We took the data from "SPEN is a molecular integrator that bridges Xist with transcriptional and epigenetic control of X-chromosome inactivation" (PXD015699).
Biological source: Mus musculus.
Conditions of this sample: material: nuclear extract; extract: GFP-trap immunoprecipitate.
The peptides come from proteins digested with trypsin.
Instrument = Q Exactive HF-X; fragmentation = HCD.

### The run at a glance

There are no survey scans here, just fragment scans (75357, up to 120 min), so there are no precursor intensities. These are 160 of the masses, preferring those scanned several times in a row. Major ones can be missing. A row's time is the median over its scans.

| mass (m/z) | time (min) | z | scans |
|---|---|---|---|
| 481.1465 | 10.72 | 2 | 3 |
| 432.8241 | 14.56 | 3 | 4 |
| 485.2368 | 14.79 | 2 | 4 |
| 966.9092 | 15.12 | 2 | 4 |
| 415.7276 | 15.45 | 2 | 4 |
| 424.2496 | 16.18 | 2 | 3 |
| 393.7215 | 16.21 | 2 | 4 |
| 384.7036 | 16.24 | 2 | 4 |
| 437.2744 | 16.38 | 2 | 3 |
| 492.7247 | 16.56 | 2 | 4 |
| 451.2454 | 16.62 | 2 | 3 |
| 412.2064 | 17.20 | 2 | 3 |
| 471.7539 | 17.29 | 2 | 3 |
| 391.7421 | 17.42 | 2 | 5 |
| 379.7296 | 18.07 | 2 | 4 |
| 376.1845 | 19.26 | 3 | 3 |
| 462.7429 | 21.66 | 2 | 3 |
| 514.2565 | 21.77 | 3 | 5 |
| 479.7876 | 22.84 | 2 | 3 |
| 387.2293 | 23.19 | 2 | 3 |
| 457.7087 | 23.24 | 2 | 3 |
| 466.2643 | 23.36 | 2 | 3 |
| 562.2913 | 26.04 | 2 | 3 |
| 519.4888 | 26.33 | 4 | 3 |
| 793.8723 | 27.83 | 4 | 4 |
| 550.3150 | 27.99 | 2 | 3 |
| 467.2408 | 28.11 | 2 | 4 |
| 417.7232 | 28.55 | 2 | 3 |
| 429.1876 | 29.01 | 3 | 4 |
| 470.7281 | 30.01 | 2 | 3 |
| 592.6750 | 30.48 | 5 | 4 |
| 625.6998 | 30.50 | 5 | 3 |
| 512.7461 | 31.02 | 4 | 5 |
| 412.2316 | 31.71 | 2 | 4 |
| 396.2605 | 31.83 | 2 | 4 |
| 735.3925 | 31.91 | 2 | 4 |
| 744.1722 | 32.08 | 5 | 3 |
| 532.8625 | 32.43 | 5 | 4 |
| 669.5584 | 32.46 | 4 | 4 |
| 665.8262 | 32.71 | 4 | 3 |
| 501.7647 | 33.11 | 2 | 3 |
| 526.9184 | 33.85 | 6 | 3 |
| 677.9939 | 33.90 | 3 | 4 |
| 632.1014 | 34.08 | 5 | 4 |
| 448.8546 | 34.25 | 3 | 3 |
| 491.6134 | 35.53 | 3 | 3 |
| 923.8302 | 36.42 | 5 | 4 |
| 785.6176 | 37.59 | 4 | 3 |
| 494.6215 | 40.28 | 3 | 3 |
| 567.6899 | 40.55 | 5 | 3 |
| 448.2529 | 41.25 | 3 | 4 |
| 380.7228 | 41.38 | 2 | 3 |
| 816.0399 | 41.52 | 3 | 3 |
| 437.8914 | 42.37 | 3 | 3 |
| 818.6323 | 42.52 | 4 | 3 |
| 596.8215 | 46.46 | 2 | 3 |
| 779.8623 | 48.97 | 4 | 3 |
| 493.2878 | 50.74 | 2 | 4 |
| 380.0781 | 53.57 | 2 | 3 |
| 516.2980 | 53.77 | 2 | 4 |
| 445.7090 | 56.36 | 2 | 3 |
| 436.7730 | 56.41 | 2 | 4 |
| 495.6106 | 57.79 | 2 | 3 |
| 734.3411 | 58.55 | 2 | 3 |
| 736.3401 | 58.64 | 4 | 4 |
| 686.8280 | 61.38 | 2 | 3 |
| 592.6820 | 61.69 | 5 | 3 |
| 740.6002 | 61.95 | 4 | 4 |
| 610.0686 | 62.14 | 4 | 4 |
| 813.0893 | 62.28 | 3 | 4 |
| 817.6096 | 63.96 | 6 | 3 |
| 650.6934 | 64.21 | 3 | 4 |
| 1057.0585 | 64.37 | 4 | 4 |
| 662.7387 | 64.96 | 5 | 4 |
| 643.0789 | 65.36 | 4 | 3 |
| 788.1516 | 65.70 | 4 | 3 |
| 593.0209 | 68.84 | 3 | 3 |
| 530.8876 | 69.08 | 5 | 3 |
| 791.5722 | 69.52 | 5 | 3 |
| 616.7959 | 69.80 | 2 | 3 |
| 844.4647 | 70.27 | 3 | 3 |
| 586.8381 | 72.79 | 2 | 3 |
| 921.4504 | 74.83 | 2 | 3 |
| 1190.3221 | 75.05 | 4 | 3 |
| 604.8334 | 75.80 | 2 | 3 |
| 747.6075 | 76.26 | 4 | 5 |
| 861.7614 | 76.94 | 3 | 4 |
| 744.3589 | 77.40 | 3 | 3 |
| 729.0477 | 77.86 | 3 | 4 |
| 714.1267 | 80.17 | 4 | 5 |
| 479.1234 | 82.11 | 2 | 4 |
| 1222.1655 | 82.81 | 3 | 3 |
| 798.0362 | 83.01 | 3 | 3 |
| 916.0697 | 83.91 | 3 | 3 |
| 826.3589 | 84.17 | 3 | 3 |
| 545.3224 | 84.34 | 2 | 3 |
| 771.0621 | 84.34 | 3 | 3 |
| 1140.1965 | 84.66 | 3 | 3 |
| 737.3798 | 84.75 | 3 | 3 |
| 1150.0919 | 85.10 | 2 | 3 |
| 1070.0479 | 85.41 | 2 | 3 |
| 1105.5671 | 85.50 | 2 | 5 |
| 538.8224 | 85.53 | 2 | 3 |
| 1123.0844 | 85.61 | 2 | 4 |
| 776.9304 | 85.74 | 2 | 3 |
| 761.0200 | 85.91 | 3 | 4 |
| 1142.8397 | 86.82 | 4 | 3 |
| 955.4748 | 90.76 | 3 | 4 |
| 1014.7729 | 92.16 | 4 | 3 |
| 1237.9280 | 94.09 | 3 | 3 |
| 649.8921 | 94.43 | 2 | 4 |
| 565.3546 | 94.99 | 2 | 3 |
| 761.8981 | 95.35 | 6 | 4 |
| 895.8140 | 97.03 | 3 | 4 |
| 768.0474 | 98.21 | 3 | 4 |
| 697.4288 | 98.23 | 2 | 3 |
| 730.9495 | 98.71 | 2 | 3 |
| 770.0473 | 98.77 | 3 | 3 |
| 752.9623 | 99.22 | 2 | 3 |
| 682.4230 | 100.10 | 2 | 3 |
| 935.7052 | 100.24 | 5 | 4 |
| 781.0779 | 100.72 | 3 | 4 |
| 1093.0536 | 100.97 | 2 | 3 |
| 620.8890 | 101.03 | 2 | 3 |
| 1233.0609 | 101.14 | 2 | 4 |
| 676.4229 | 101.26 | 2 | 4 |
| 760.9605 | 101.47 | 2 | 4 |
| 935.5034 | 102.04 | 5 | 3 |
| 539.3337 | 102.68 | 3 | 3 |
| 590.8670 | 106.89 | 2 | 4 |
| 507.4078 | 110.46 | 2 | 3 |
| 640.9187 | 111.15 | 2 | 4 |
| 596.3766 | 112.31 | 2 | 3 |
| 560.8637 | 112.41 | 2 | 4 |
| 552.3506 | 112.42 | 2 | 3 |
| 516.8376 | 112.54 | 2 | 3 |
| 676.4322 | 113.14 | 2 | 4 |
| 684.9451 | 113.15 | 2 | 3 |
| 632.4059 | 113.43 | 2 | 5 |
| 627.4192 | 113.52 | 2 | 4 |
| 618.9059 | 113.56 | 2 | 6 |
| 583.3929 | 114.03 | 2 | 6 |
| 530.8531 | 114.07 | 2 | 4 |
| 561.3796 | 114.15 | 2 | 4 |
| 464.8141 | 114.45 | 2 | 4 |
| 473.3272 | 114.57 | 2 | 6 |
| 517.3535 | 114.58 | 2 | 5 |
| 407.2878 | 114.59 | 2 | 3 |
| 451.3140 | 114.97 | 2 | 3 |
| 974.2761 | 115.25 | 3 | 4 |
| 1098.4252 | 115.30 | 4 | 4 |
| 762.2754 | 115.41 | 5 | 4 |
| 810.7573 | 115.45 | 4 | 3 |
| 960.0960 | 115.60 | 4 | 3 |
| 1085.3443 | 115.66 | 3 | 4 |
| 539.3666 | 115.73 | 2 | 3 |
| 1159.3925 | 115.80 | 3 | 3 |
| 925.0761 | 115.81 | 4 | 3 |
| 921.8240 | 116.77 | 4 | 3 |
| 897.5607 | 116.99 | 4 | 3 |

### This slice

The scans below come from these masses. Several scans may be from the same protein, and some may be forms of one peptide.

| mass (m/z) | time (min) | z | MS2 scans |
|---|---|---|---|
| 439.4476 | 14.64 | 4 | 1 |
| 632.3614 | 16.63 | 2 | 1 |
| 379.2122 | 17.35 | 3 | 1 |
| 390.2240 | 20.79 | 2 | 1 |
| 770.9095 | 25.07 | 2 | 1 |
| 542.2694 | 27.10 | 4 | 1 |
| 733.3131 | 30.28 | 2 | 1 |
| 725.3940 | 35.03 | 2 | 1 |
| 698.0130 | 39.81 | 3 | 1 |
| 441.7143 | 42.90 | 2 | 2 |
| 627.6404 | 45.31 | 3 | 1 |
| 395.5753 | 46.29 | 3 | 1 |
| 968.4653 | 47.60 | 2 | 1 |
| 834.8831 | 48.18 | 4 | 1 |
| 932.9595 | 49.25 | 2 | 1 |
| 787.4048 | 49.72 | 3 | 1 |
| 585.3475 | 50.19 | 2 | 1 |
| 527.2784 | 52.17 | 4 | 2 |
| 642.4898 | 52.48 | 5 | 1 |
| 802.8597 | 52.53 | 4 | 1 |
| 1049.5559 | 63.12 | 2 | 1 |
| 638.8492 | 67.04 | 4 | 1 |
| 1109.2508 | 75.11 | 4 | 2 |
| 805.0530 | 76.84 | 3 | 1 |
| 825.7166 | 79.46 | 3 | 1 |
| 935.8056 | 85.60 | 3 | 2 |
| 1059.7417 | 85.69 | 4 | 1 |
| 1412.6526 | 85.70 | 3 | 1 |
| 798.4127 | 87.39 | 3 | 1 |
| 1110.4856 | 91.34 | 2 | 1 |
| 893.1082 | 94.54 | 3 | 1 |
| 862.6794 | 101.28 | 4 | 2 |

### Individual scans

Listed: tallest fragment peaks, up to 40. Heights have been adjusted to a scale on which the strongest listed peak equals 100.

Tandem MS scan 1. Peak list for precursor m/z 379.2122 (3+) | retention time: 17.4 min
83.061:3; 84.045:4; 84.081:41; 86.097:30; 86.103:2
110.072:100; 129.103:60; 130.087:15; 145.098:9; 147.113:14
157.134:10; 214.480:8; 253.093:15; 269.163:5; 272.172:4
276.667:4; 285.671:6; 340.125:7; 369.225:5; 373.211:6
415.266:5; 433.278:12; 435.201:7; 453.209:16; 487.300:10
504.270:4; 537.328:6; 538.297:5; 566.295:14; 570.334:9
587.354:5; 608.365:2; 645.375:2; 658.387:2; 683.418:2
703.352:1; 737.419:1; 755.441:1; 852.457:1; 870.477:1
Explained peaks: Imm-K-NH3 84.081, Imm-L/I 86.097, Imm-H 110.072, y(1)-H2O 129.103, y(1)-NH3 130.087, y(1) 147.113, b(2) 253.093, y(5)-H2O 2+ 276.667, y(5) 2+ 285.671, b(3) 340.125, parent-H2O 3+ 373.211, y(4)-H2O 415.266, y(4) 433.278, b(4)-H2O 435.201, b(4) 453.209, a(5) 538.297, b(5) 566.295, y(5) 570.334, y(6) 683.418, b(6) 703.352
First choice: HDSLLHGTKK (confident)

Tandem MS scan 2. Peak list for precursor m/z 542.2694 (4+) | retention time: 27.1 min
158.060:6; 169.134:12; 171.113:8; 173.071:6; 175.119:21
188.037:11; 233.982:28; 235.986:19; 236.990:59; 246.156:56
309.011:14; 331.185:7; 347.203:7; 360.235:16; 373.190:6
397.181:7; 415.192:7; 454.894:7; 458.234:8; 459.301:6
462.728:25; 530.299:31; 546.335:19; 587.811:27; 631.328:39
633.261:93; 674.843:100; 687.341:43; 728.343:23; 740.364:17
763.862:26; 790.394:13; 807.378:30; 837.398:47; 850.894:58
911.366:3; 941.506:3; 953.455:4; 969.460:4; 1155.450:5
Explained peaks: y(1) 175.119, y(2) 246.156, y(3) 347.203, y(10) 2+ 530.299, y(11) 2+ 587.811, y(12) 2+ 631.328, y(13) 2+ 674.843, b(6) 687.341, y(14) 2+ 740.364
First choice: LRSQDSMSSDTARTSPVTAR (probable)

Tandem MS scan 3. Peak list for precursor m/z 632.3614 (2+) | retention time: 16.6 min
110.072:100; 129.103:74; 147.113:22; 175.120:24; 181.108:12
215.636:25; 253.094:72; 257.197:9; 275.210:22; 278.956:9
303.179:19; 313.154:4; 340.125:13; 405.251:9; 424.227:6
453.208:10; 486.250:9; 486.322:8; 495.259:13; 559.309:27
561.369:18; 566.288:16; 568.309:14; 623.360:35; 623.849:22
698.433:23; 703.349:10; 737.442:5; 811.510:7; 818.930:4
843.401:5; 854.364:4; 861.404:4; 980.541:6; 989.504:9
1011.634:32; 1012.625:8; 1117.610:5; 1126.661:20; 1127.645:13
Relative to scan 1, the neutral mass is about 128.09 Da heavier. Shared peaks include scan 1's b(2), b(3), b(4), b(5), b(6) and y(1). Shifted by that mass: scan 1's y(4) to 561.369 (y(5) here), y(5) to 698.433 (y(6) here), y(6) to 811.510 (y(7) here).
Explained peaks: Imm-H 110.072, y(1)-H2O 129.103, y(1) 147.113, b(2) 253.094, y(2)-H2O 257.197, y(2) 275.210, b(3) 340.125, int(HGTK) 424.227, b(4) 453.208, b(9)-H2O 2+ 486.250, b(9) 2+ 495.259, b(10) 2+ 559.309, y(5) 561.369, b(5) 566.288, parent-H2O 2+ 623.360, parent-NH3 2+ 623.849, y(6) 698.433, b(6) 703.349, y(7) 811.510, b(8)-H2O 843.401, b(9) 989.504, y(9) 1011.634, b(10) 1117.610, y(10) 1126.661
First choice: HDSLLHGTKKK (confident)

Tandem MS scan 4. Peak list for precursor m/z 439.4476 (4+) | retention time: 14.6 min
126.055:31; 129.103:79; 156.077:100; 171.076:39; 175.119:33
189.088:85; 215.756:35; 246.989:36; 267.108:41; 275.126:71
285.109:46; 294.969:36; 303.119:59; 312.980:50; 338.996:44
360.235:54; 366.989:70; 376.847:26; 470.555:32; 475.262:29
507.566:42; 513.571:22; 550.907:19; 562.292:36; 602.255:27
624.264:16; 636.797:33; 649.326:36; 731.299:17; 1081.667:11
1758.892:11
Explained peaks: y(1) 175.119, a(2) 189.088, y(3) 360.235, y(12) 3+ 470.555, y(4) 475.262, y(13) 3+ 513.571, y(5) 562.292, y(11) 2+ 636.797, y(6) 649.326
First choice: SEEHNDKEHSSDKGR (confident)

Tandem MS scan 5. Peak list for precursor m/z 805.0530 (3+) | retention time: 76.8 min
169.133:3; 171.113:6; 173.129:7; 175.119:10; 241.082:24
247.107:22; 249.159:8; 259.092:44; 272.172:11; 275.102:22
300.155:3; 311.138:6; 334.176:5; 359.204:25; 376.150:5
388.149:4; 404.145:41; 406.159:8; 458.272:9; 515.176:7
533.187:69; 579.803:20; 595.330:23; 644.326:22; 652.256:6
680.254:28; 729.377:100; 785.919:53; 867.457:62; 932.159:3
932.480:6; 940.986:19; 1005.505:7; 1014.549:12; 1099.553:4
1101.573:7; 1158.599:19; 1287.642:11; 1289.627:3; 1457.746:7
Explained peaks: int(IG) 171.113, y(1) 175.119, int(EE-H2O) 241.082, a(2) 247.107, int(EE) 259.092, y(2) 272.172, b(2) 275.102, int(GLE) 300.155, int(FY) 311.138, int(YIG) 334.176, y(3) 359.204, a(3) 376.150, int(EEF-H2O) 388.149, b(3) 404.145, int(EEF) 406.159, y(4) 458.272, b(4)-H2O 515.176, b(4) 533.187, y(11) 2+ 579.803, y(5) 595.330, y(12) 2+ 644.326, a(5) 652.256, b(5) 680.254, y(14) 2+ 729.377, y(15) 2+ 785.919, y(16) 2+ 867.457, y(17)-NH3 2+ 932.480, y(17) 2+ 940.986, y(18) 2+ 1005.505, y(9) 1014.549, y(10) 1101.573, y(11) 1158.599, y(12) 1287.642, y(14) 1457.746
First choice: [Gln->pyro-Glu]-QYEEFYIGLEGSFGSKHVSPR (confident)

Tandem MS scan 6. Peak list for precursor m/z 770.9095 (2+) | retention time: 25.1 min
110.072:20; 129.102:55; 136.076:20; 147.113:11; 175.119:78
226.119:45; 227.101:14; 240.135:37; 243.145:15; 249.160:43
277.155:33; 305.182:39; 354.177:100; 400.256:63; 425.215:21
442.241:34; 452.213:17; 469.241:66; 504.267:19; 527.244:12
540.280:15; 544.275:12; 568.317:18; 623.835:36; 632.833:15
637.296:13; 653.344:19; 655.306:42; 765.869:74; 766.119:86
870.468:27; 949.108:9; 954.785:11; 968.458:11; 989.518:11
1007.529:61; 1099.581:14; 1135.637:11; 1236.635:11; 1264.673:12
Explained peaks: Imm-H 110.072, y(1)-H2O 129.102, Imm-Y 136.076, y(1) 147.113, a(2) 249.160, b(2) 277.155, y(3) 305.182, y(4)-NH3 425.215, y(4) 442.241, y(9) 2+ 504.267, y(10) 2+ 568.317, y(11)-H2O 2+ 623.835, y(11) 2+ 632.833, b(5)-H2O 653.344, y(8) 870.468, y(9)-H2O 989.518, y(9) 1007.529, b(9) 1099.581, b(10) 1236.635, y(11) 1264.673
First choice: IYEKHDSLLHGTK (confident)

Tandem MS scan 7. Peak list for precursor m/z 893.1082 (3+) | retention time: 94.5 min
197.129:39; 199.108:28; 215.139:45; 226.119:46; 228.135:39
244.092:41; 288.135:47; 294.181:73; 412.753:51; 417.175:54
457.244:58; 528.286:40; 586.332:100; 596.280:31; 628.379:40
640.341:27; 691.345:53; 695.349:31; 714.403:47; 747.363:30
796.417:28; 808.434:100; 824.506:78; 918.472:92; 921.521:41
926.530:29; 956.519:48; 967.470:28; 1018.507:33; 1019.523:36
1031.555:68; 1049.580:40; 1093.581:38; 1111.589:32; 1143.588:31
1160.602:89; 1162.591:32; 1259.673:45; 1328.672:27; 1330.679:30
Explained peaks: y(2) 294.181, y(3) 457.244, y(4) 528.286, y(5) 691.345, y(7) 918.472, y(8) 1031.555, y(9) 1160.602, y(10) 1259.673
First choice: MSKTVDLQDAEEAVELVQYAYFK (probable)

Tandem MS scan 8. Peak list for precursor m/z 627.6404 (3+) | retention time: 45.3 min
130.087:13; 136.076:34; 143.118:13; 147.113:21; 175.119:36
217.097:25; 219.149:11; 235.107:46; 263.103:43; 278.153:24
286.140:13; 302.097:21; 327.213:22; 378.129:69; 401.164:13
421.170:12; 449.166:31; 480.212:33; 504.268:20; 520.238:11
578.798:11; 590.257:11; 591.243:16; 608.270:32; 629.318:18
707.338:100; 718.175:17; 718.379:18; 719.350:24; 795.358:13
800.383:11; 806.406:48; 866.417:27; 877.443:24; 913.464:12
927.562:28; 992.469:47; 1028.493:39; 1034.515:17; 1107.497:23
Explained peaks: y(1)-NH3 130.087, y(1) 147.113, y(12)-H2O 2+ 629.318, b(6) 719.350, y(8) 866.417, y(10) 1034.515
First choice: QM[Oxidation]SKDIQPAFSADDIAK (probable)
Likely co-fragmented peptide: FDDAVVQSDMK [z=2] - b(2) 263.103, y(2) 278.153, b(3) 378.129, b(4) 449.166, y(4) 480.212, y(5) 608.270, y(6) 707.338, y(7) 806.406, y(8) 877.443, y(9) 992.469, y(10) 1107.497

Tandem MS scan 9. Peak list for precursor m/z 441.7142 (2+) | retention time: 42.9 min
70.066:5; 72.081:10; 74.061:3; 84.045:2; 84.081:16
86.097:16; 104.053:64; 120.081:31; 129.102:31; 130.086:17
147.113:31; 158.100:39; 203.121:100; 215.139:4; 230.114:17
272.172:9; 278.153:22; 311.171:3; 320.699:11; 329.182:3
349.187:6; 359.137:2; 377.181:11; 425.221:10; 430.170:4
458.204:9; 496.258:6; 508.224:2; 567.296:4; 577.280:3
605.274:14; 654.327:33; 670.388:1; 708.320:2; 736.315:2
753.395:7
Explained peaks: Imm-V 72.081, Imm-K-NH3 84.081, Imm-M 104.053, Imm-F 120.081, y(1)-H2O 129.102, y(1)-NH3 130.086, y(1) 147.113, y(2) 278.153, int(VS[Dehydrated]AA) 311.171, y(3) 425.221, b(5) 458.204, y(4) 496.258, y(5) 567.296, a(6) 577.280, b(6) 605.274, a(7) 708.320, b(7) 736.315
First choice: M[Oxidation]VS[Dehydrated]AAFMK (unlikely)

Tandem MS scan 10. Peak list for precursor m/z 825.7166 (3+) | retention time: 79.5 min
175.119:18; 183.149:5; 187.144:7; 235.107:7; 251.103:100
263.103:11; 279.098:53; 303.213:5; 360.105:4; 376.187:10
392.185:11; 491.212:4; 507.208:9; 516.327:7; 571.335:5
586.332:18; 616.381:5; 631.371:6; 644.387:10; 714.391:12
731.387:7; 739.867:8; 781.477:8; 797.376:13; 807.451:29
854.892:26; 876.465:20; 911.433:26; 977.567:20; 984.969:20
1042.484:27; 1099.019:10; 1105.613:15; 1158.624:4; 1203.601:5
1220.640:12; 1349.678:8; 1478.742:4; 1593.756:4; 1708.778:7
Explained peaks: y(1) 175.119, int(DF-CO) 235.107, a(2) 251.103, int(DF) 263.103, b(2) 279.098, int(DDE) 360.105, int(LDF) 376.187, b(3) 392.185, int(DFLD) 491.212, b(4) 507.208, y(4) 516.327, y(5) 644.387, y(12) 2+ 739.867, y(13) 2+ 797.376, y(6) 807.451, y(14) 2+ 854.892, y(15) 2+ 911.433, y(16) 2+ 984.969, y(17) 2+ 1042.484, y(18) 2+ 1099.019, y(9) 1105.613, y(10)-NH3 1203.601, y(10) 1220.640, y(11) 1349.678, y(12) 1478.742, y(13) 1593.756, y(14) 1708.778
First choice: DYLDFLDDEEDQGIYQNKVR (confident)

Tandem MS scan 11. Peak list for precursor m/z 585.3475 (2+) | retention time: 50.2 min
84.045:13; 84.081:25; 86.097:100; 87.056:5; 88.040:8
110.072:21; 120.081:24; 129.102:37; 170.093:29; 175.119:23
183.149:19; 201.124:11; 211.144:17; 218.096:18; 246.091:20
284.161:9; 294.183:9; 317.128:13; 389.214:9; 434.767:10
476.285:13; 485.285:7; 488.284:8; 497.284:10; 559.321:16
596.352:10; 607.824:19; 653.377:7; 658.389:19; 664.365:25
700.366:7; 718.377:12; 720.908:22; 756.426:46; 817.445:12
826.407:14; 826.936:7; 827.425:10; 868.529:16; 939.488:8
Explained peaks: Imm-K-NH3 84.081, Imm-L/I 86.097, Imm-N 87.056, y(1)-H2O 129.102, b(2) 201.124, b(3)-H2O 284.161, y(4) 389.214, y(9) 2+ 434.767, y(10)-H2O 2+ 476.285, y(5) 488.284, y(6) 559.321, y(7) 658.389, y(9) 868.529
First choice: LSTPLVAVGNAK (confident)

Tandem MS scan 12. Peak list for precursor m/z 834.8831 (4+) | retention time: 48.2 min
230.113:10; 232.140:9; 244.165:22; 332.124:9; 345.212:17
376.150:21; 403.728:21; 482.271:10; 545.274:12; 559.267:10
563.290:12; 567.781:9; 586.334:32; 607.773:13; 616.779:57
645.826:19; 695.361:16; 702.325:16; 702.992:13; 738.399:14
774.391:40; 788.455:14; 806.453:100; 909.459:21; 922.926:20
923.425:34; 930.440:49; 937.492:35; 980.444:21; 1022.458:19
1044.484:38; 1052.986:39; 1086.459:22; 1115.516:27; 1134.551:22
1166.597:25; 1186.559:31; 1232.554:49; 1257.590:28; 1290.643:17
Explained peaks: int(TQ) 230.113, y(2) 244.165, y(3) 345.212, int(YDP) 376.150, y(7) 2+ 403.728, y(4) 482.271, b(10) 2+ 559.267, int(PQVHT) 563.290, b(11)-H2O 2+ 607.773, b(11) 2+ 616.779, y(18) 3+ 702.325, y(7) 806.453, y(16) 2+ 922.926, y(16) 2+ isotope 923.425, y(8) 937.492, y(18) 2+ 1052.986, y(10) 1166.597, b(11) 1232.554
First choice: KTHAKDGESYDPYDFSEAETQMPQVHTPK (probable)

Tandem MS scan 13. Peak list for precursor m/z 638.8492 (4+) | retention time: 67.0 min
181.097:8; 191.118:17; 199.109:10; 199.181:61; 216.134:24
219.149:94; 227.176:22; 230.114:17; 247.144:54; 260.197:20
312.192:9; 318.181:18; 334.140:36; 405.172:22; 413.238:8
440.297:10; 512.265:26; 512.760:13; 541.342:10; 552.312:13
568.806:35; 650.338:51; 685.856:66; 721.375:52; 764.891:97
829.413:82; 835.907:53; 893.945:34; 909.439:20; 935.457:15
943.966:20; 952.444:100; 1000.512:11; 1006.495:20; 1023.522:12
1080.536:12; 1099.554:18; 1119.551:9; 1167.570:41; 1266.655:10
Explained peaks: int(PT-H2O) 181.097, int(PT) 199.109, a(2) 199.181, b(2) 227.176, int(TQ) 230.114, int(PTL) 312.192, int(PTLT) 413.238, y(8) 2+ 512.265, y(9) 2+ 568.806, y(10) 2+ 650.338, y(11) 2+ 685.856, y(12) 2+ 721.375, y(13) 2+ 764.891, y(14) 2+ 829.413, y(7)-NH3 935.457, y(16) 2+ 943.966, y(17) 2+ 1000.512, y(8)-NH3 1006.495, y(8) 1023.522, y(19) 2+ 1099.554
First choice: IIKPTLTQESAAYIAEEYSRLR (confident)
Likely co-fragmented peptide: VFAFDAVSKPGMDYELK [z=3] - b(2) 247.144, y(2) 260.197, b(3) 318.181, y(8) 952.444, y(9) 1080.536, y(10) 1167.570

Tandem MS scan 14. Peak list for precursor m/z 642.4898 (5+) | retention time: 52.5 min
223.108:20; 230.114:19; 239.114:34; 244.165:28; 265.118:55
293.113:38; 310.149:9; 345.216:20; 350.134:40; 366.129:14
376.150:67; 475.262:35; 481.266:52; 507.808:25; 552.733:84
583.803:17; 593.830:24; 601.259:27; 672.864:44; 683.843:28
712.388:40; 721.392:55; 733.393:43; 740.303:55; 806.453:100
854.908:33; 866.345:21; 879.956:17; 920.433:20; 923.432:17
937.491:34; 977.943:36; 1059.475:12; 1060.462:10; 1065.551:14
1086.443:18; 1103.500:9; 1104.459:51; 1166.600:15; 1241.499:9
Compared with scan 12, this peptide measures about 128.09 Da lighter. Recurring here: scan 12's y(2), y(3), y(7), y(8) and y(10). Moved by the same mass, divided by the ion's charge: scan 12's b(11) to 1104.459 (b(10) here), b(11) 2+ to 552.733 (b(10) 2+ here).
Explained peaks: int(TQ) 230.114, b(2) 239.114, y(2) 244.165, b(3) 310.149, y(3) 345.216, int(DFS) 350.134, int(SYD) 366.129, int(YDP) 376.150, b(10) 2+ 552.733, y(10) 2+ 583.803, b(11) 2+ 601.259, y(12) 2+ 683.843, b(13) 2+ 740.303, y(7) 806.453, y(8) 937.491, y(9) 1065.551, b(10)-H2O 1086.443, b(10) 1104.459, y(10) 1166.600, b(22)-H2O 2+ 1241.499
First choice: THAKDGESYDPYDFSEAETQMPQVHTPK (probable)

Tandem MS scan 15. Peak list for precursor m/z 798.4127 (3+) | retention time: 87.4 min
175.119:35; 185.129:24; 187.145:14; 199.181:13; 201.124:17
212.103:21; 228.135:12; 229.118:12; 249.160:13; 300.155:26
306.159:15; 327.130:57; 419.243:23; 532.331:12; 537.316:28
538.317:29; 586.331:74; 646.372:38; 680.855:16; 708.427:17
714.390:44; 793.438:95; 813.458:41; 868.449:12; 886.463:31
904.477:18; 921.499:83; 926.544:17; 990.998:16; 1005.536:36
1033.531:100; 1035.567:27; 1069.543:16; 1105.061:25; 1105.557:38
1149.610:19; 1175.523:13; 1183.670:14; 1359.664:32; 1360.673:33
Explained peaks: y(1) 175.119, b(2) 185.129, int(LD-CO) 201.124, int(PN) 212.103, int(NI) 228.135, int(LD) 229.118, b(3) 300.155, y(2) 306.159, int(PND) 327.130, y(3) 419.243, y(4) 532.331, y(5) 646.372, y(11) 2+ 680.855, y(6) 793.438, b(8)-H2O 868.449, b(8) 886.463, y(7)-NH3 904.477, y(7) 921.499, y(16) 2+ 990.998, a(9) 1005.536, b(9) 1033.531, y(18) 2+ 1105.061, y(18) 2+ isotope 1105.557, y(9) 1149.610, b(12) 1359.664, b(12) isotope 1360.673
First choice: ALDITRESFPNDLQFNILMR (confident)

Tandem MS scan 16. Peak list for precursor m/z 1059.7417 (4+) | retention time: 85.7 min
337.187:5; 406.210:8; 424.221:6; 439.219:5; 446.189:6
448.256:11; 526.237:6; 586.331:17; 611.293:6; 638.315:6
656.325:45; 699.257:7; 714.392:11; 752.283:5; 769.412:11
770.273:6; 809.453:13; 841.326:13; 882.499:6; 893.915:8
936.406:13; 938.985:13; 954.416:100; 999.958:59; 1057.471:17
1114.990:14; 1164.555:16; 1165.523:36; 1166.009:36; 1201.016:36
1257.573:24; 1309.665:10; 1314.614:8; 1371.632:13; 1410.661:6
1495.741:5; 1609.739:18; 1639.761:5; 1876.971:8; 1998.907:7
Explained peaks: y(3) 439.219, b(8)-H2O 752.283, y(6) 809.453, b(9) 841.326, y(14) 2+ 893.915, b(10)-H2O 936.406, b(10) 954.416, y(16) 2+ 999.958, y(17) 2+ 1057.471, y(18) 2+ 1114.990, b(12) 1164.555, y(19) 2+ 1165.523, y(20) 2+ 1201.016, y(21) 2+ 1257.573, y(23) 2+ 1371.632, y(11) 1410.661, b(17) 1609.739, y(13) 1639.761, y(16) 1998.907
First choice: APGEQDGDALPLGSSVDILATDDPDFTQDDQQDTRIYEK (probable)

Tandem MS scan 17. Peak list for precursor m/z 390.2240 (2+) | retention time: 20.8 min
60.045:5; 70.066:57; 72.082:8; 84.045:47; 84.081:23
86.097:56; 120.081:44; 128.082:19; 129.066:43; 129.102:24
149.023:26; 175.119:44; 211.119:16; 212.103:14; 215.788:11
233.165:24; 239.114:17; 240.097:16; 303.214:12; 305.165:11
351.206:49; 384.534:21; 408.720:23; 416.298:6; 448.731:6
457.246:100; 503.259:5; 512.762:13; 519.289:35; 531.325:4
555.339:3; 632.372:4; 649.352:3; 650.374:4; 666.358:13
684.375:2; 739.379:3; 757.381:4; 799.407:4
Explained peaks: none made
First choice: not identified

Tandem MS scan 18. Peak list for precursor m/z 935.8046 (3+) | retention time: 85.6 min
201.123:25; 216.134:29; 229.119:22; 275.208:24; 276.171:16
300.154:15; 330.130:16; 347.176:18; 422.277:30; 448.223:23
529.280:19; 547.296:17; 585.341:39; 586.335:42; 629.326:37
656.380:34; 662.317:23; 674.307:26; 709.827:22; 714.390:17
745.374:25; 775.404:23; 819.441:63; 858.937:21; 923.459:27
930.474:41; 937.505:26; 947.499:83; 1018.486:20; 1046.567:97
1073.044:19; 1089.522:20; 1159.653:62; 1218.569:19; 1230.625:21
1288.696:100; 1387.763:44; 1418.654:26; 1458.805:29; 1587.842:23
Relative to scan 7, this peptide measures about 128.09 Da heavier. Moved by the same mass: that scan's y(2) to 422.277 (y(3) here), y(3) to 585.341 (y(4) here), y(4) to 656.380 (y(5) here), y(5) to 819.441 (y(6) here), y(7) to 1046.567 (y(8) here).
Explained peaks: int(TV) 201.123, int(SK) 216.134, int(DL) 229.119, y(2) 275.208, int(FK) 276.171, int(EAV) 300.154, int(AEE) 330.130, b(3) 347.176, y(3) 422.277, b(4) 448.223, b(5)-H2O 529.280, b(5) 547.296, y(4) 585.341, y(5) 656.380, b(6) 662.317, b(12) 2+ 674.307, b(13) 2+ 709.827, b(7) 775.404, y(6) 819.441, y(7)-NH3 930.474, y(7) 947.499, b(9) 1018.486, y(8) 1046.567, b(10) 1089.522, y(9) 1159.653, b(11) 1218.569, y(10) 1288.696, y(11) 1387.763, b(13) 1418.654, y(12) 1458.805, y(13) 1587.842
First choice: MSKTVDLQDAEEAVELVQYAYFKK (confident)

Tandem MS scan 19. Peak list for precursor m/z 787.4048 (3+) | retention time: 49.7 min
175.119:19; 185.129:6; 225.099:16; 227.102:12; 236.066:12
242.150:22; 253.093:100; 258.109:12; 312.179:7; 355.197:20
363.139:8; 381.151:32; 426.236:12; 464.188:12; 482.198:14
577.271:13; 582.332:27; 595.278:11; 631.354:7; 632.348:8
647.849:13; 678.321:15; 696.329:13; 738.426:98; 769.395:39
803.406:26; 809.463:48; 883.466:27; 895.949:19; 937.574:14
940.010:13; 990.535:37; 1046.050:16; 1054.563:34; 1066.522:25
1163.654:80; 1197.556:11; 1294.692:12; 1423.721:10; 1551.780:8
Explained peaks: y(1) 175.119, a(2) 225.099, int(PE) 227.102, int(IQ) 242.150, b(2) 253.093, int(QE) 258.109, int(PEK) 355.197, b(3)-H2O 363.139, b(3) 381.151, int(PEKA) 426.236, b(4)-H2O 464.188, b(4) 482.198, b(5)-H2O 577.271, y(11) 2+ 582.332, b(5) 595.278, y(12) 2+ 647.849, b(6)-H2O 678.321, b(6) 696.329, y(7) 738.426, y(8) 809.463, y(16) 2+ 883.466, b(16) 2+ 895.949, y(17) 2+ 940.010, y(18) 2+ 990.535, y(19)-NH3 2+ 1046.050, y(19) 2+ 1054.563, b(9) 1066.522, y(11) 1163.654, b(10) 1197.556, y(12) 1294.692, y(13) 1423.721, y(14) 1551.780
First choice: DHQTITIQEMPEKAPAGQLPR (confident)

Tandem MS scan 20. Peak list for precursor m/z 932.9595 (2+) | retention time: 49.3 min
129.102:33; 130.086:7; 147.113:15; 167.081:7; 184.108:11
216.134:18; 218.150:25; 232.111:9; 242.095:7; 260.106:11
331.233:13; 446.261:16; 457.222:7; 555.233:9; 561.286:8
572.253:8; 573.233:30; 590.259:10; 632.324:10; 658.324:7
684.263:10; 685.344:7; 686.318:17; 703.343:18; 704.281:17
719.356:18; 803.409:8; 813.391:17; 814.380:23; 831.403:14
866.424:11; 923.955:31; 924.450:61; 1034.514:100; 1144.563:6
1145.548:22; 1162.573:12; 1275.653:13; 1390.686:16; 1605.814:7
Compared with scan 8, the neutral mass is about 15.99 Da lighter. Shared peaks include scan 8's y(1), y(8) and y(10). Shifted by that mass: that scan's b(6) to 703.343.
Explained peaks: y(1)-H2O 129.102, y(1)-NH3 130.086, y(1) 147.113, int(SK) 216.134, y(2) 218.150, a(2) 232.111, b(2)-H2O 242.095, b(2) 260.106, y(3) 331.233, y(4) 446.261, b(4)-H2O 457.222, y(5) 561.286, b(5)-H2O 572.253, b(5)-NH3 573.233, b(5) 590.259, y(6) 632.324, b(6)-NH3 686.318, b(6) 703.343, y(7) 719.356, y(15) 2+ 803.409, b(7)-H2O 813.391, b(7)-NH3 814.380, b(7) 831.403, y(8) 866.424, parent-H2O 2+ 923.955, parent-NH3 2+ 924.450, y(10) 1034.514, y(11)-H2O 1144.563, y(11)-NH3 1145.548, y(11) 1162.573, y(12) 1275.653, y(13) 1390.686, y(15) 1605.814
First choice: QMSKDIQPAFSADDIAK (confident)

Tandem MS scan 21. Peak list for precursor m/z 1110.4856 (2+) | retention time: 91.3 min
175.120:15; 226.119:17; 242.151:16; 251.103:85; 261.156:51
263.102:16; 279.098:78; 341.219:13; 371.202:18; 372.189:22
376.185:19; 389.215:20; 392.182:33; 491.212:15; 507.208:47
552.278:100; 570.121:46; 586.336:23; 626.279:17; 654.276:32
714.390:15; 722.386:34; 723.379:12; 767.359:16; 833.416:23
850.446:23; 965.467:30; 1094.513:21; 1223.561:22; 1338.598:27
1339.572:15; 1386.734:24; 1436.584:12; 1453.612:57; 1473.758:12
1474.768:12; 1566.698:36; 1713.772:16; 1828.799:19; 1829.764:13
Compared with scan 10, the neutral mass is about 255.17 Da lighter. The peaks in common include that scan's b(2), b(3) and b(4). Shifted by that mass: that scan's y(4) to 261.156 (y(2) here), y(5) to 389.215 (y(3) here), y(6) to 552.278 (y(4) here), y(9) to 850.446 (y(7) here), y(10) to 965.467 (y(8) here).
Explained peaks: a(2) 251.103, y(2) 261.156, int(DF) 263.102, b(2) 279.098, y(3)-H2O 371.202, y(3)-NH3 372.189, int(LDF) 376.185, y(3) 389.215, b(3) 392.182, int(DFLD) 491.212, b(4) 507.208, y(4) 552.278, a(5) 626.279, b(5) 654.276, y(6) 722.386, b(6) 767.359, y(7)-NH3 833.416, y(7) 850.446, y(8) 965.467, y(9) 1094.513, y(10) 1223.561, y(11) 1338.598, y(12)-NH3 1436.584, y(12) 1453.612, y(13) 1566.698, y(14) 1713.772, y(15) 1828.799
First choice: DYLDFLDDEEDQGIYQNK (confident)

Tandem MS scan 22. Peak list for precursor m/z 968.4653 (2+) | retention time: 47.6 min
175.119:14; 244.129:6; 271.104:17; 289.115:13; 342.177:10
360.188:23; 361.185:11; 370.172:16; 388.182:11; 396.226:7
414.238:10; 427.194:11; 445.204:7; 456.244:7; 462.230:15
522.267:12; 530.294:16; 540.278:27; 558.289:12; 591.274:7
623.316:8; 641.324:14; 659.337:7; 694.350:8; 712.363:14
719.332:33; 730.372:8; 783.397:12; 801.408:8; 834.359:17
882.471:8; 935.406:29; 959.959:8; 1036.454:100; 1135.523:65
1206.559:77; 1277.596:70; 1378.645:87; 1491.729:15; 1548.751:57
Explained peaks: y(1) 175.119, int(SGV) 244.129, b(4)-H2O 271.104, b(4) 289.115, a(5) 360.188, y(3) 361.185, b(5)-H2O 370.172, b(5) 388.182, b(6)-H2O 427.194, b(6) 445.204, y(4) 462.230, a(7) 530.294, b(7)-H2O 540.278, b(7) 558.289, y(5) 591.274, b(8)-H2O 641.324, b(8) 659.337, b(9)-H2O 712.363, y(6) 719.332, b(9) 730.372, b(10)-H2O 783.397, b(10) 801.408, y(7) 834.359, b(11)-H2O 882.471, y(8) 935.406, parent-NH3 2+ 959.959, y(9) 1036.454, y(10) 1135.523, y(11) 1206.559, y(12) 1277.596, y(13) 1378.645, y(14) 1491.729, y(15) 1548.751
First choice: GSSGVGLTAAVTTDQETGER (confident)

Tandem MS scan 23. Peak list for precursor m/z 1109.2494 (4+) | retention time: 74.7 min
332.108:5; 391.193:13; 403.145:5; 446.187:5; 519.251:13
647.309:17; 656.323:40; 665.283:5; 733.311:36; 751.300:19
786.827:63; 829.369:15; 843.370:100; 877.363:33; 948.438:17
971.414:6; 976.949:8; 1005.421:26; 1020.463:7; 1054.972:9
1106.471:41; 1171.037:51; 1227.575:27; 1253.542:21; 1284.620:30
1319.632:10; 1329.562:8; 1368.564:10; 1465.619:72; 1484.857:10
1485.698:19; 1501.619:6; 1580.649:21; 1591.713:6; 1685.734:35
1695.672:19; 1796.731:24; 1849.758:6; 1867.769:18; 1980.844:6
Explained peaks: int(TDD) 332.108, y(3) 391.193, int(ATDD) 403.145, y(4) 519.251, y(5) 647.309, b(11) 2+ 665.283, y(12) 2+ 733.311, b(14) 2+ 786.827, b(15) 2+ 843.370, y(7) 877.363, b(17) 2+ 948.438, b(18) 2+ 976.949, y(8) 1005.421, b(19) 2+ 1020.463, b(20)-H2O 2+ 1054.972, y(9) 1106.471, b(22) 2+ 1171.037, b(23) 2+ 1227.575, y(10) 1253.542, b(25) 2+ 1319.632, b(11) 1329.562, y(11) 1368.564, y(12) 1465.619, b(13) 1501.619, y(13) 1580.649, b(15) 1685.734, y(14) 1695.672, y(15) 1796.731, y(16)-H2O 1849.758, y(16) 1867.769, y(17) 1980.844
First choice: M[Oxidation]HQYRAPGEQDGDALPLGSSVDILATDDPDFTQDDQQDTR (probable)

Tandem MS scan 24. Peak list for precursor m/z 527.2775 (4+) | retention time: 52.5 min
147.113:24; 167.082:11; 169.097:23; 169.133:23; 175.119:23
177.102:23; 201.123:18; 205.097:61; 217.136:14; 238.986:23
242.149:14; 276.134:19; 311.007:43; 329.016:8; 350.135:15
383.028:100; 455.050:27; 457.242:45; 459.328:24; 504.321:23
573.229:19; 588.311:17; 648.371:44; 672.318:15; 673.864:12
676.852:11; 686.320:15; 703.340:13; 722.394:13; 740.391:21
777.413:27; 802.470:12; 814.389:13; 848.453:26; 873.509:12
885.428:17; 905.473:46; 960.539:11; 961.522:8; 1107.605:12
Against scan 20, the neutral mass is about 241.18 Da heavier. Shared peaks include scan 20's b(6) and y(1). Shifted by that mass: that scan's y(2) to 459.328 (y(4) here), y(5) to 802.470 (y(7) here), y(6) to 873.509 (y(8) here), y(7) to 960.539 (y(9) here), y(8) to 1107.605 (y(10) here).
Explained peaks: y(1) 147.113, y(4) 459.328, b(5)-NH3 573.229, b(6)-NH3 686.320, b(6) 703.340, y(7) 802.470, b(7)-NH3 814.389, y(8) 873.509, y(9) 960.539, y(10) 1107.605
First choice: QMSKDIQPAFSADDIAKIK (probable)

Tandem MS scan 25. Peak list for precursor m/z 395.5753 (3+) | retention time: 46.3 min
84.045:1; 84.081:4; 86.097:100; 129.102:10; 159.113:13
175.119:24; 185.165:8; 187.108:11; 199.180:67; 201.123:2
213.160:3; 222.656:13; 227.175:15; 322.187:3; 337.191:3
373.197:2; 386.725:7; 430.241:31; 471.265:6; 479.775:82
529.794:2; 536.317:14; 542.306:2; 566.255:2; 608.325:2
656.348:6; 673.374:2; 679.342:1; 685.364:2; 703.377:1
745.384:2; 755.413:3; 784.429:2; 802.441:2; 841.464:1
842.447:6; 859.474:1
Explained peaks: Imm-L/I 86.097, int(VS-CO) 159.113, y(1) 175.119, int(IV-CO) 185.165, int(VS) 187.108, a(2) 199.180, int(IV) 213.160, y(3) 2+ 222.656, b(2) 227.175, y(5) 2+ 337.191, y(6) 2+ 386.725, y(7) 2+ 430.241, y(8)-NH3 2+ 471.265, y(8) 2+ 479.775, y(9) 2+ 536.317, y(4)-NH3 542.306, y(5)-NH3 656.348, y(5) 673.374, y(6)-NH3 755.413, y(7)-H2O 841.464, y(7)-NH3 842.447, y(7) 859.474
First choice: LIVSVNDLRR (confident)

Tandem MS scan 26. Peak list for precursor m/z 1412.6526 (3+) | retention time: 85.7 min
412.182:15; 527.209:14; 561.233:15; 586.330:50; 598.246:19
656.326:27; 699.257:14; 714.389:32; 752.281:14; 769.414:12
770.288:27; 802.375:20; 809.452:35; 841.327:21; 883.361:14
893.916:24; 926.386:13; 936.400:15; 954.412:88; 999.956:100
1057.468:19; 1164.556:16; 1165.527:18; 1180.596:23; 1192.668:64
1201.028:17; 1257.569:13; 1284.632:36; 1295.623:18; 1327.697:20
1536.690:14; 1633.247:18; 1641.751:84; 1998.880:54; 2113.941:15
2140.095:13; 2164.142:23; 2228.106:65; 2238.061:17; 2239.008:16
The same neutral mass as scan 16, at another charge and at about the same time. Recurring here: that scan's b(12), y(6), y(14) 2+, y(16), y(16) 2+, y(17) 2+, y(20) 2+ and y(21) 2+.
Explained peaks: int(PGEQ) 412.182, int(PGEQD) 527.209, b(6) 598.246, b(8)-H2O 752.281, b(8) 770.288, y(6) 809.452, b(9) 841.327, y(14) 2+ 893.916, b(10)-H2O 936.400, b(10) 954.412, y(16) 2+ 999.956, y(17) 2+ 1057.468, b(12) 1164.556, y(9) 1180.596, y(20) 2+ 1201.028, y(21) 2+ 1257.569, y(10) 1295.623, y(27) 2+ 1536.690, y(29)-NH3 2+ 1633.247, y(29) 2+ 1641.751, y(16) 1998.880, y(17) 2113.941, b(23) 2238.061
First choice: APGEQDGDALPLGSSVDILATDDPDFTQDDQQDTRIYEK (probable)

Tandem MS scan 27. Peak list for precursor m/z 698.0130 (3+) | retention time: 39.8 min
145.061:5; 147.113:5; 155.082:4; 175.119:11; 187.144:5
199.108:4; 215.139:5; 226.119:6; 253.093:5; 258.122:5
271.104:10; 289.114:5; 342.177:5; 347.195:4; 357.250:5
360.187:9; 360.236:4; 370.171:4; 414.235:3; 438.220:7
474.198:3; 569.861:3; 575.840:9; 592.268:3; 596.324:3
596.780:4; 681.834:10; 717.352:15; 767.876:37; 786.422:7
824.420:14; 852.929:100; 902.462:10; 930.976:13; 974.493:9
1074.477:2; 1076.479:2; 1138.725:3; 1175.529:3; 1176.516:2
Explained peaks: b(2) 145.061, y(1) 175.119, int(LT-CO) 187.144, int(LT) 215.139, b(4)-H2O 271.104, b(4) 289.114, b(5)-H2O 370.171, y(7) 2+ 438.220, y(10) 2+ 596.780, y(12) 2+ 681.834, y(13) 2+ 717.352, y(14) 2+ 767.876, y(15) 2+ 824.420, y(16) 2+ 852.929, y(17) 2+ 902.462, y(18) 2+ 930.976, y(19) 2+ 974.493, y(9)-NH3 1074.477, y(10)-NH3 1175.529
First choice: GSSGVGLTAAVTTDQETGERR (confident)

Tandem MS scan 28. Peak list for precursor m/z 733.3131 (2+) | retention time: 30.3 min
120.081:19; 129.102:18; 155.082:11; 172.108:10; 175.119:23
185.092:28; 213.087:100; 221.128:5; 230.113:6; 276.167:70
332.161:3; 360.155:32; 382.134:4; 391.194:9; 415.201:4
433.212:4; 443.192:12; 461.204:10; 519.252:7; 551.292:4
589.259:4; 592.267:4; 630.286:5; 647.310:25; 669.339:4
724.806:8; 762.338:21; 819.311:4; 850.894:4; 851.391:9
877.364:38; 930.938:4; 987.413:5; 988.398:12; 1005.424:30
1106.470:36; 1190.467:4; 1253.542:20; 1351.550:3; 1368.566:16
Against scan 23, this peptide measures about 2968.36 Da lighter. Shared peaks include that scan's y(3), y(4), y(5), y(7), y(8), y(9), y(10) and y(11).
Explained peaks: Imm-F 120.081, y(1) 175.119, a(2) 185.092, b(2) 213.087, int(TQ) 230.113, y(2) 276.167, a(3) 332.161, b(3) 360.155, y(3) 391.194, b(4)-H2O 443.192, b(4) 461.204, y(4) 519.252, b(5) 589.259, y(5)-NH3 630.286, y(5) 647.310, parent-NH3 2+ 724.806, y(6) 762.338, b(7) 819.311, y(7) 877.364, y(8)-H2O 987.413, y(8)-NH3 988.398, y(8) 1005.424, y(9) 1106.470, b(10) 1190.467, y(10) 1253.542, y(11)-NH3 1351.550, y(11) 1368.566
First choice: PDFTQDDQQDTR (confident)

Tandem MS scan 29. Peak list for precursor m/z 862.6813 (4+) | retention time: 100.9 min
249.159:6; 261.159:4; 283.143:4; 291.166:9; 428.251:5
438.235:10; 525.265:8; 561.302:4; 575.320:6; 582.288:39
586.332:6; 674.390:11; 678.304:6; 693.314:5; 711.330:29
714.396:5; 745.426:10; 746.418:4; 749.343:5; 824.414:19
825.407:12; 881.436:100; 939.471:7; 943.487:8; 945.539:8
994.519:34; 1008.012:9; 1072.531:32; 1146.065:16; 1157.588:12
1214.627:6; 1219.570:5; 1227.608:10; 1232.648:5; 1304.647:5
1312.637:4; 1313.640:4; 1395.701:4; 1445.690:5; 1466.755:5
Explained peaks: y(3) 291.166, b(4) 428.251, y(4) 438.235, y(5) 525.265, b(5) 575.320, y(6) 582.288, b(6) 674.390, y(7)-H2O 693.314, y(7) 711.330, b(7) 745.426, y(8) 824.414, y(9) 881.436, b(17) 2+ 943.487, b(9) 945.539, y(10) 994.519, b(18) 2+ 1008.012, b(19) 2+ 1072.531, b(20) 2+ 1146.065, y(11) 1157.588, b(12)-H2O 1214.627, b(21) 2+ 1227.608, b(12) 1232.648, y(12) 1304.647, b(23) 2+ 1312.637, b(13) 1395.701, b(14) 1466.755
First choice: ALKDFVASIDATYAKQYEEFYIGLEGSFGSK (confident)

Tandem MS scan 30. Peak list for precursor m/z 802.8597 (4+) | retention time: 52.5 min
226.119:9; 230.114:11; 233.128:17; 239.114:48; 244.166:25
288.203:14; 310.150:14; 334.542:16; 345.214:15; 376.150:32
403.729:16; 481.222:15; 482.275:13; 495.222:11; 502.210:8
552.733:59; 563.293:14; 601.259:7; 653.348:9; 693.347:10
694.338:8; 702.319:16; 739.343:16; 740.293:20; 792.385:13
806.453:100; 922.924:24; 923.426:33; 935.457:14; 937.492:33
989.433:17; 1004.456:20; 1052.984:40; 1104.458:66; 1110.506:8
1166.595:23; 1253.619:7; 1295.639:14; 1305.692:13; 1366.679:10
Same neutral mass as scan 14, in a different charge state and at about the same time. Shared peaks include scan 14's b(10), b(10) 2+, b(11) 2+, y(2), y(3), y(7), y(8) and y(10).
Explained peaks: int(PQ) 226.119, int(TQ) 230.114, y(4)-NH3 2+ 233.128, b(2) 239.114, y(2) 244.166, b(3) 310.150, y(3) 345.214, int(YDP) 376.150, y(7) 2+ 403.729, y(4) 482.275, b(9) 2+ 495.222, b(10) 2+ 552.733, int(PQVHT) 563.293, b(11) 2+ 601.259, y(18) 3+ 702.319, b(7) 739.343, y(7) 806.453, y(16) 2+ 922.924, y(16) 2+ isotope 923.426, y(8) 937.492, b(9) 989.433, y(17) 2+ 1004.456, y(18) 2+ 1052.984, b(10) 1104.458, y(19) 2+ 1110.506, y(10) 1166.595, y(11) 1295.639, y(12) 1366.679
First choice: THAKDGESYDPYDFSEAETQMPQVHTPK (confident)

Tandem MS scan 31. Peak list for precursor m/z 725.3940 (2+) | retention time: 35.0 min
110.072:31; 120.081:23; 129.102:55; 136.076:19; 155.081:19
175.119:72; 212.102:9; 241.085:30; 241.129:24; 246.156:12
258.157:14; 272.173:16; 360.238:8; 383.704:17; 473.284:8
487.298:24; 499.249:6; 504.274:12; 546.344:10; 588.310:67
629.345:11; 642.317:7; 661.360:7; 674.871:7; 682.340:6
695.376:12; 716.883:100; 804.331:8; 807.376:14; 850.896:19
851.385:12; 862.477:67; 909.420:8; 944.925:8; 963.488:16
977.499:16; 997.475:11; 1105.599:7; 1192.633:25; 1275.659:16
Explained peaks: Imm-F 120.081, y(1) 175.119, b(2)-NH3 241.129, y(2) 246.156, b(2) 258.157, b(4) 473.284, y(4) 487.298, b(5) 588.310, y(11) 2+ 674.871, parent-NH3 2+ 716.883, y(7) 862.477, b(8) 963.488, y(8) 977.499, y(9) 1105.599, y(10) 1192.633, b(11) 1275.659
First choice: TRSKDVFEQLAR (confident)

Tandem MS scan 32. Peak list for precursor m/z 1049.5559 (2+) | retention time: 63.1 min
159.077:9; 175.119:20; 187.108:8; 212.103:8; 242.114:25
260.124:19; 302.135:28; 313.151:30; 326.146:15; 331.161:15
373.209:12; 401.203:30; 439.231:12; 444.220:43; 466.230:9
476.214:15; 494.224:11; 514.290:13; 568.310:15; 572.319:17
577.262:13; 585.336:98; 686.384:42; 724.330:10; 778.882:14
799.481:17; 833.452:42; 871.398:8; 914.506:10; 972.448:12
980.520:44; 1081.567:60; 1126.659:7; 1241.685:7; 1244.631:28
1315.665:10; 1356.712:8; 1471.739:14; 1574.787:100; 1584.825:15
Explained peaks: y(1) 175.119, b(2) 187.108, b(3) 302.135, a(4) 373.209, b(4) 401.203, y(4) 444.220, b(5) 514.290, y(5) 572.319, y(7) 799.481, y(8) 914.506, b(9) 972.448, y(10) 1126.659, y(11) 1241.685, y(12) 1356.712, y(13) 1471.739, y(14) 1584.825
First choice: SVDVILDDDLVDKVKPGDR (confident)

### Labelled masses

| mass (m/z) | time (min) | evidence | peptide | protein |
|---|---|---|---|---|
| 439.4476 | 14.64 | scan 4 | SEEHNDKEHSSDKGR | Rsrc2 |
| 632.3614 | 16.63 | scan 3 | HDSLLHGTKKK | Mcm3 |
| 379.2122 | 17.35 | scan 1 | HDSLLHGTKK | Mcm3 |
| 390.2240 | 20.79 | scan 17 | unassigned | - |
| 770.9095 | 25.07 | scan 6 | IYEKHDSLLHGTK | Mcm3 |
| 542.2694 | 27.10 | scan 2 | LRSQDSMSSDTARTSPVTAR | Mcm3 |
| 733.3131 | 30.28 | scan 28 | PDFTQDDQQDTR | Mcm3 |
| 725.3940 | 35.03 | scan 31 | TRSKDVFEQLAR | Mcm3 |
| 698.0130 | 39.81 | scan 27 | GSSGVGLTAAVTTDQETGERR | Mcm3 |
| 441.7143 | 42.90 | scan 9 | M[Oxidation]VS[Dehydrated]AAFMK (only a guess) | Mcm3, if the peptide is right |
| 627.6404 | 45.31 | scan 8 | QM[Oxidation]SKDIQPAFSADDIAK | Mcm3 |
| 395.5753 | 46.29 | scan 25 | LIVSVNDLRR | Mcm3 |
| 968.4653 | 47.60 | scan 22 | GSSGVGLTAAVTTDQETGER | Mcm3 |
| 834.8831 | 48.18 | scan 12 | KTHAKDGESYDPYDFSEAETQMPQVHTPK | Mcm3 |
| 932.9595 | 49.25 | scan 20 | QMSKDIQPAFSADDIAK | Mcm3 |
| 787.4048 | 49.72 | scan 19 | DHQTITIQEMPEKAPAGQLPR | Mcm3 |
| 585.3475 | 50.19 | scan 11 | LSTPLVAVGNAK | Clasp2 |
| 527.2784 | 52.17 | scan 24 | QMSKDIQPAFSADDIAKIK | Mcm3 |
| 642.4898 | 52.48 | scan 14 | THAKDGESYDPYDFSEAETQMPQVHTPK | Mcm3 |
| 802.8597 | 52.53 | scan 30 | THAKDGESYDPYDFSEAETQMPQVHTPK | Mcm3 |
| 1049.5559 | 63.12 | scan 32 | SVDVILDDDLVDKVKPGDR | Mcm3 |
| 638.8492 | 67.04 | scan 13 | IIKPTLTQESAAYIAEEYSRLR | Mcm3 |
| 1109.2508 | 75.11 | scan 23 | M[Oxidation]HQYRAPGEQDGDALPLGSSVDILATDDPDFTQDDQQDTR | Mcm3 |
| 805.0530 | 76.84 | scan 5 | [Gln->pyro-Glu]-QYEEFYIGLEGSFGSKHVSPR | Mcm3 |
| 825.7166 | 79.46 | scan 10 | DYLDFLDDEEDQGIYQNKVR | Mcm3 |
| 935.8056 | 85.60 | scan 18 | MSKTVDLQDAEEAVELVQYAYFKK | Mcm3 |
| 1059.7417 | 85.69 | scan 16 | APGEQDGDALPLGSSVDILATDDPDFTQDDQQDTRIYEK | Mcm3 |
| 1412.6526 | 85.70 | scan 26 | APGEQDGDALPLGSSVDILATDDPDFTQDDQQDTRIYEK | Mcm3 |
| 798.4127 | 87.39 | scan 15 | ALDITRESFPNDLQFNILMR | Clasp2 |
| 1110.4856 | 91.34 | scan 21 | DYLDFLDDEEDQGIYQNK | Mcm3 |
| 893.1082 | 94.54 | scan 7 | MSKTVDLQDAEEAVELVQYAYFK | Mcm3 |
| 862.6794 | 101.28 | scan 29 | ALKDFVASIDATYAKQYEEFYIGLEGSFGSK | Mcm3 |

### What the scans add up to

- Scans 1, 2, 3, 5, 6, 7, 8, 10, 12, 13, 14, 16, 18, 19, 20, 21, 22, 23, 24, 25, 26, 27, 28, 29, 30, 31 and 32: 24 peptides of DNA replication licensing factor MCM3 (Mcm3, P25206). These scans cover residues 18-37, 47-56, 79-114, 195-234, 267-285, 290-301, 372-392, 504-558, 577-616, 633-656 and 693-721 of its 812 residues. Scan 9 may belong here too.
- Scans 11 and 15: 2 peptides of CLIP-associating protein 2 (Clasp2, Q8BRT1). These scans cover residues 435-446 and 752-771 of its 1286 residues.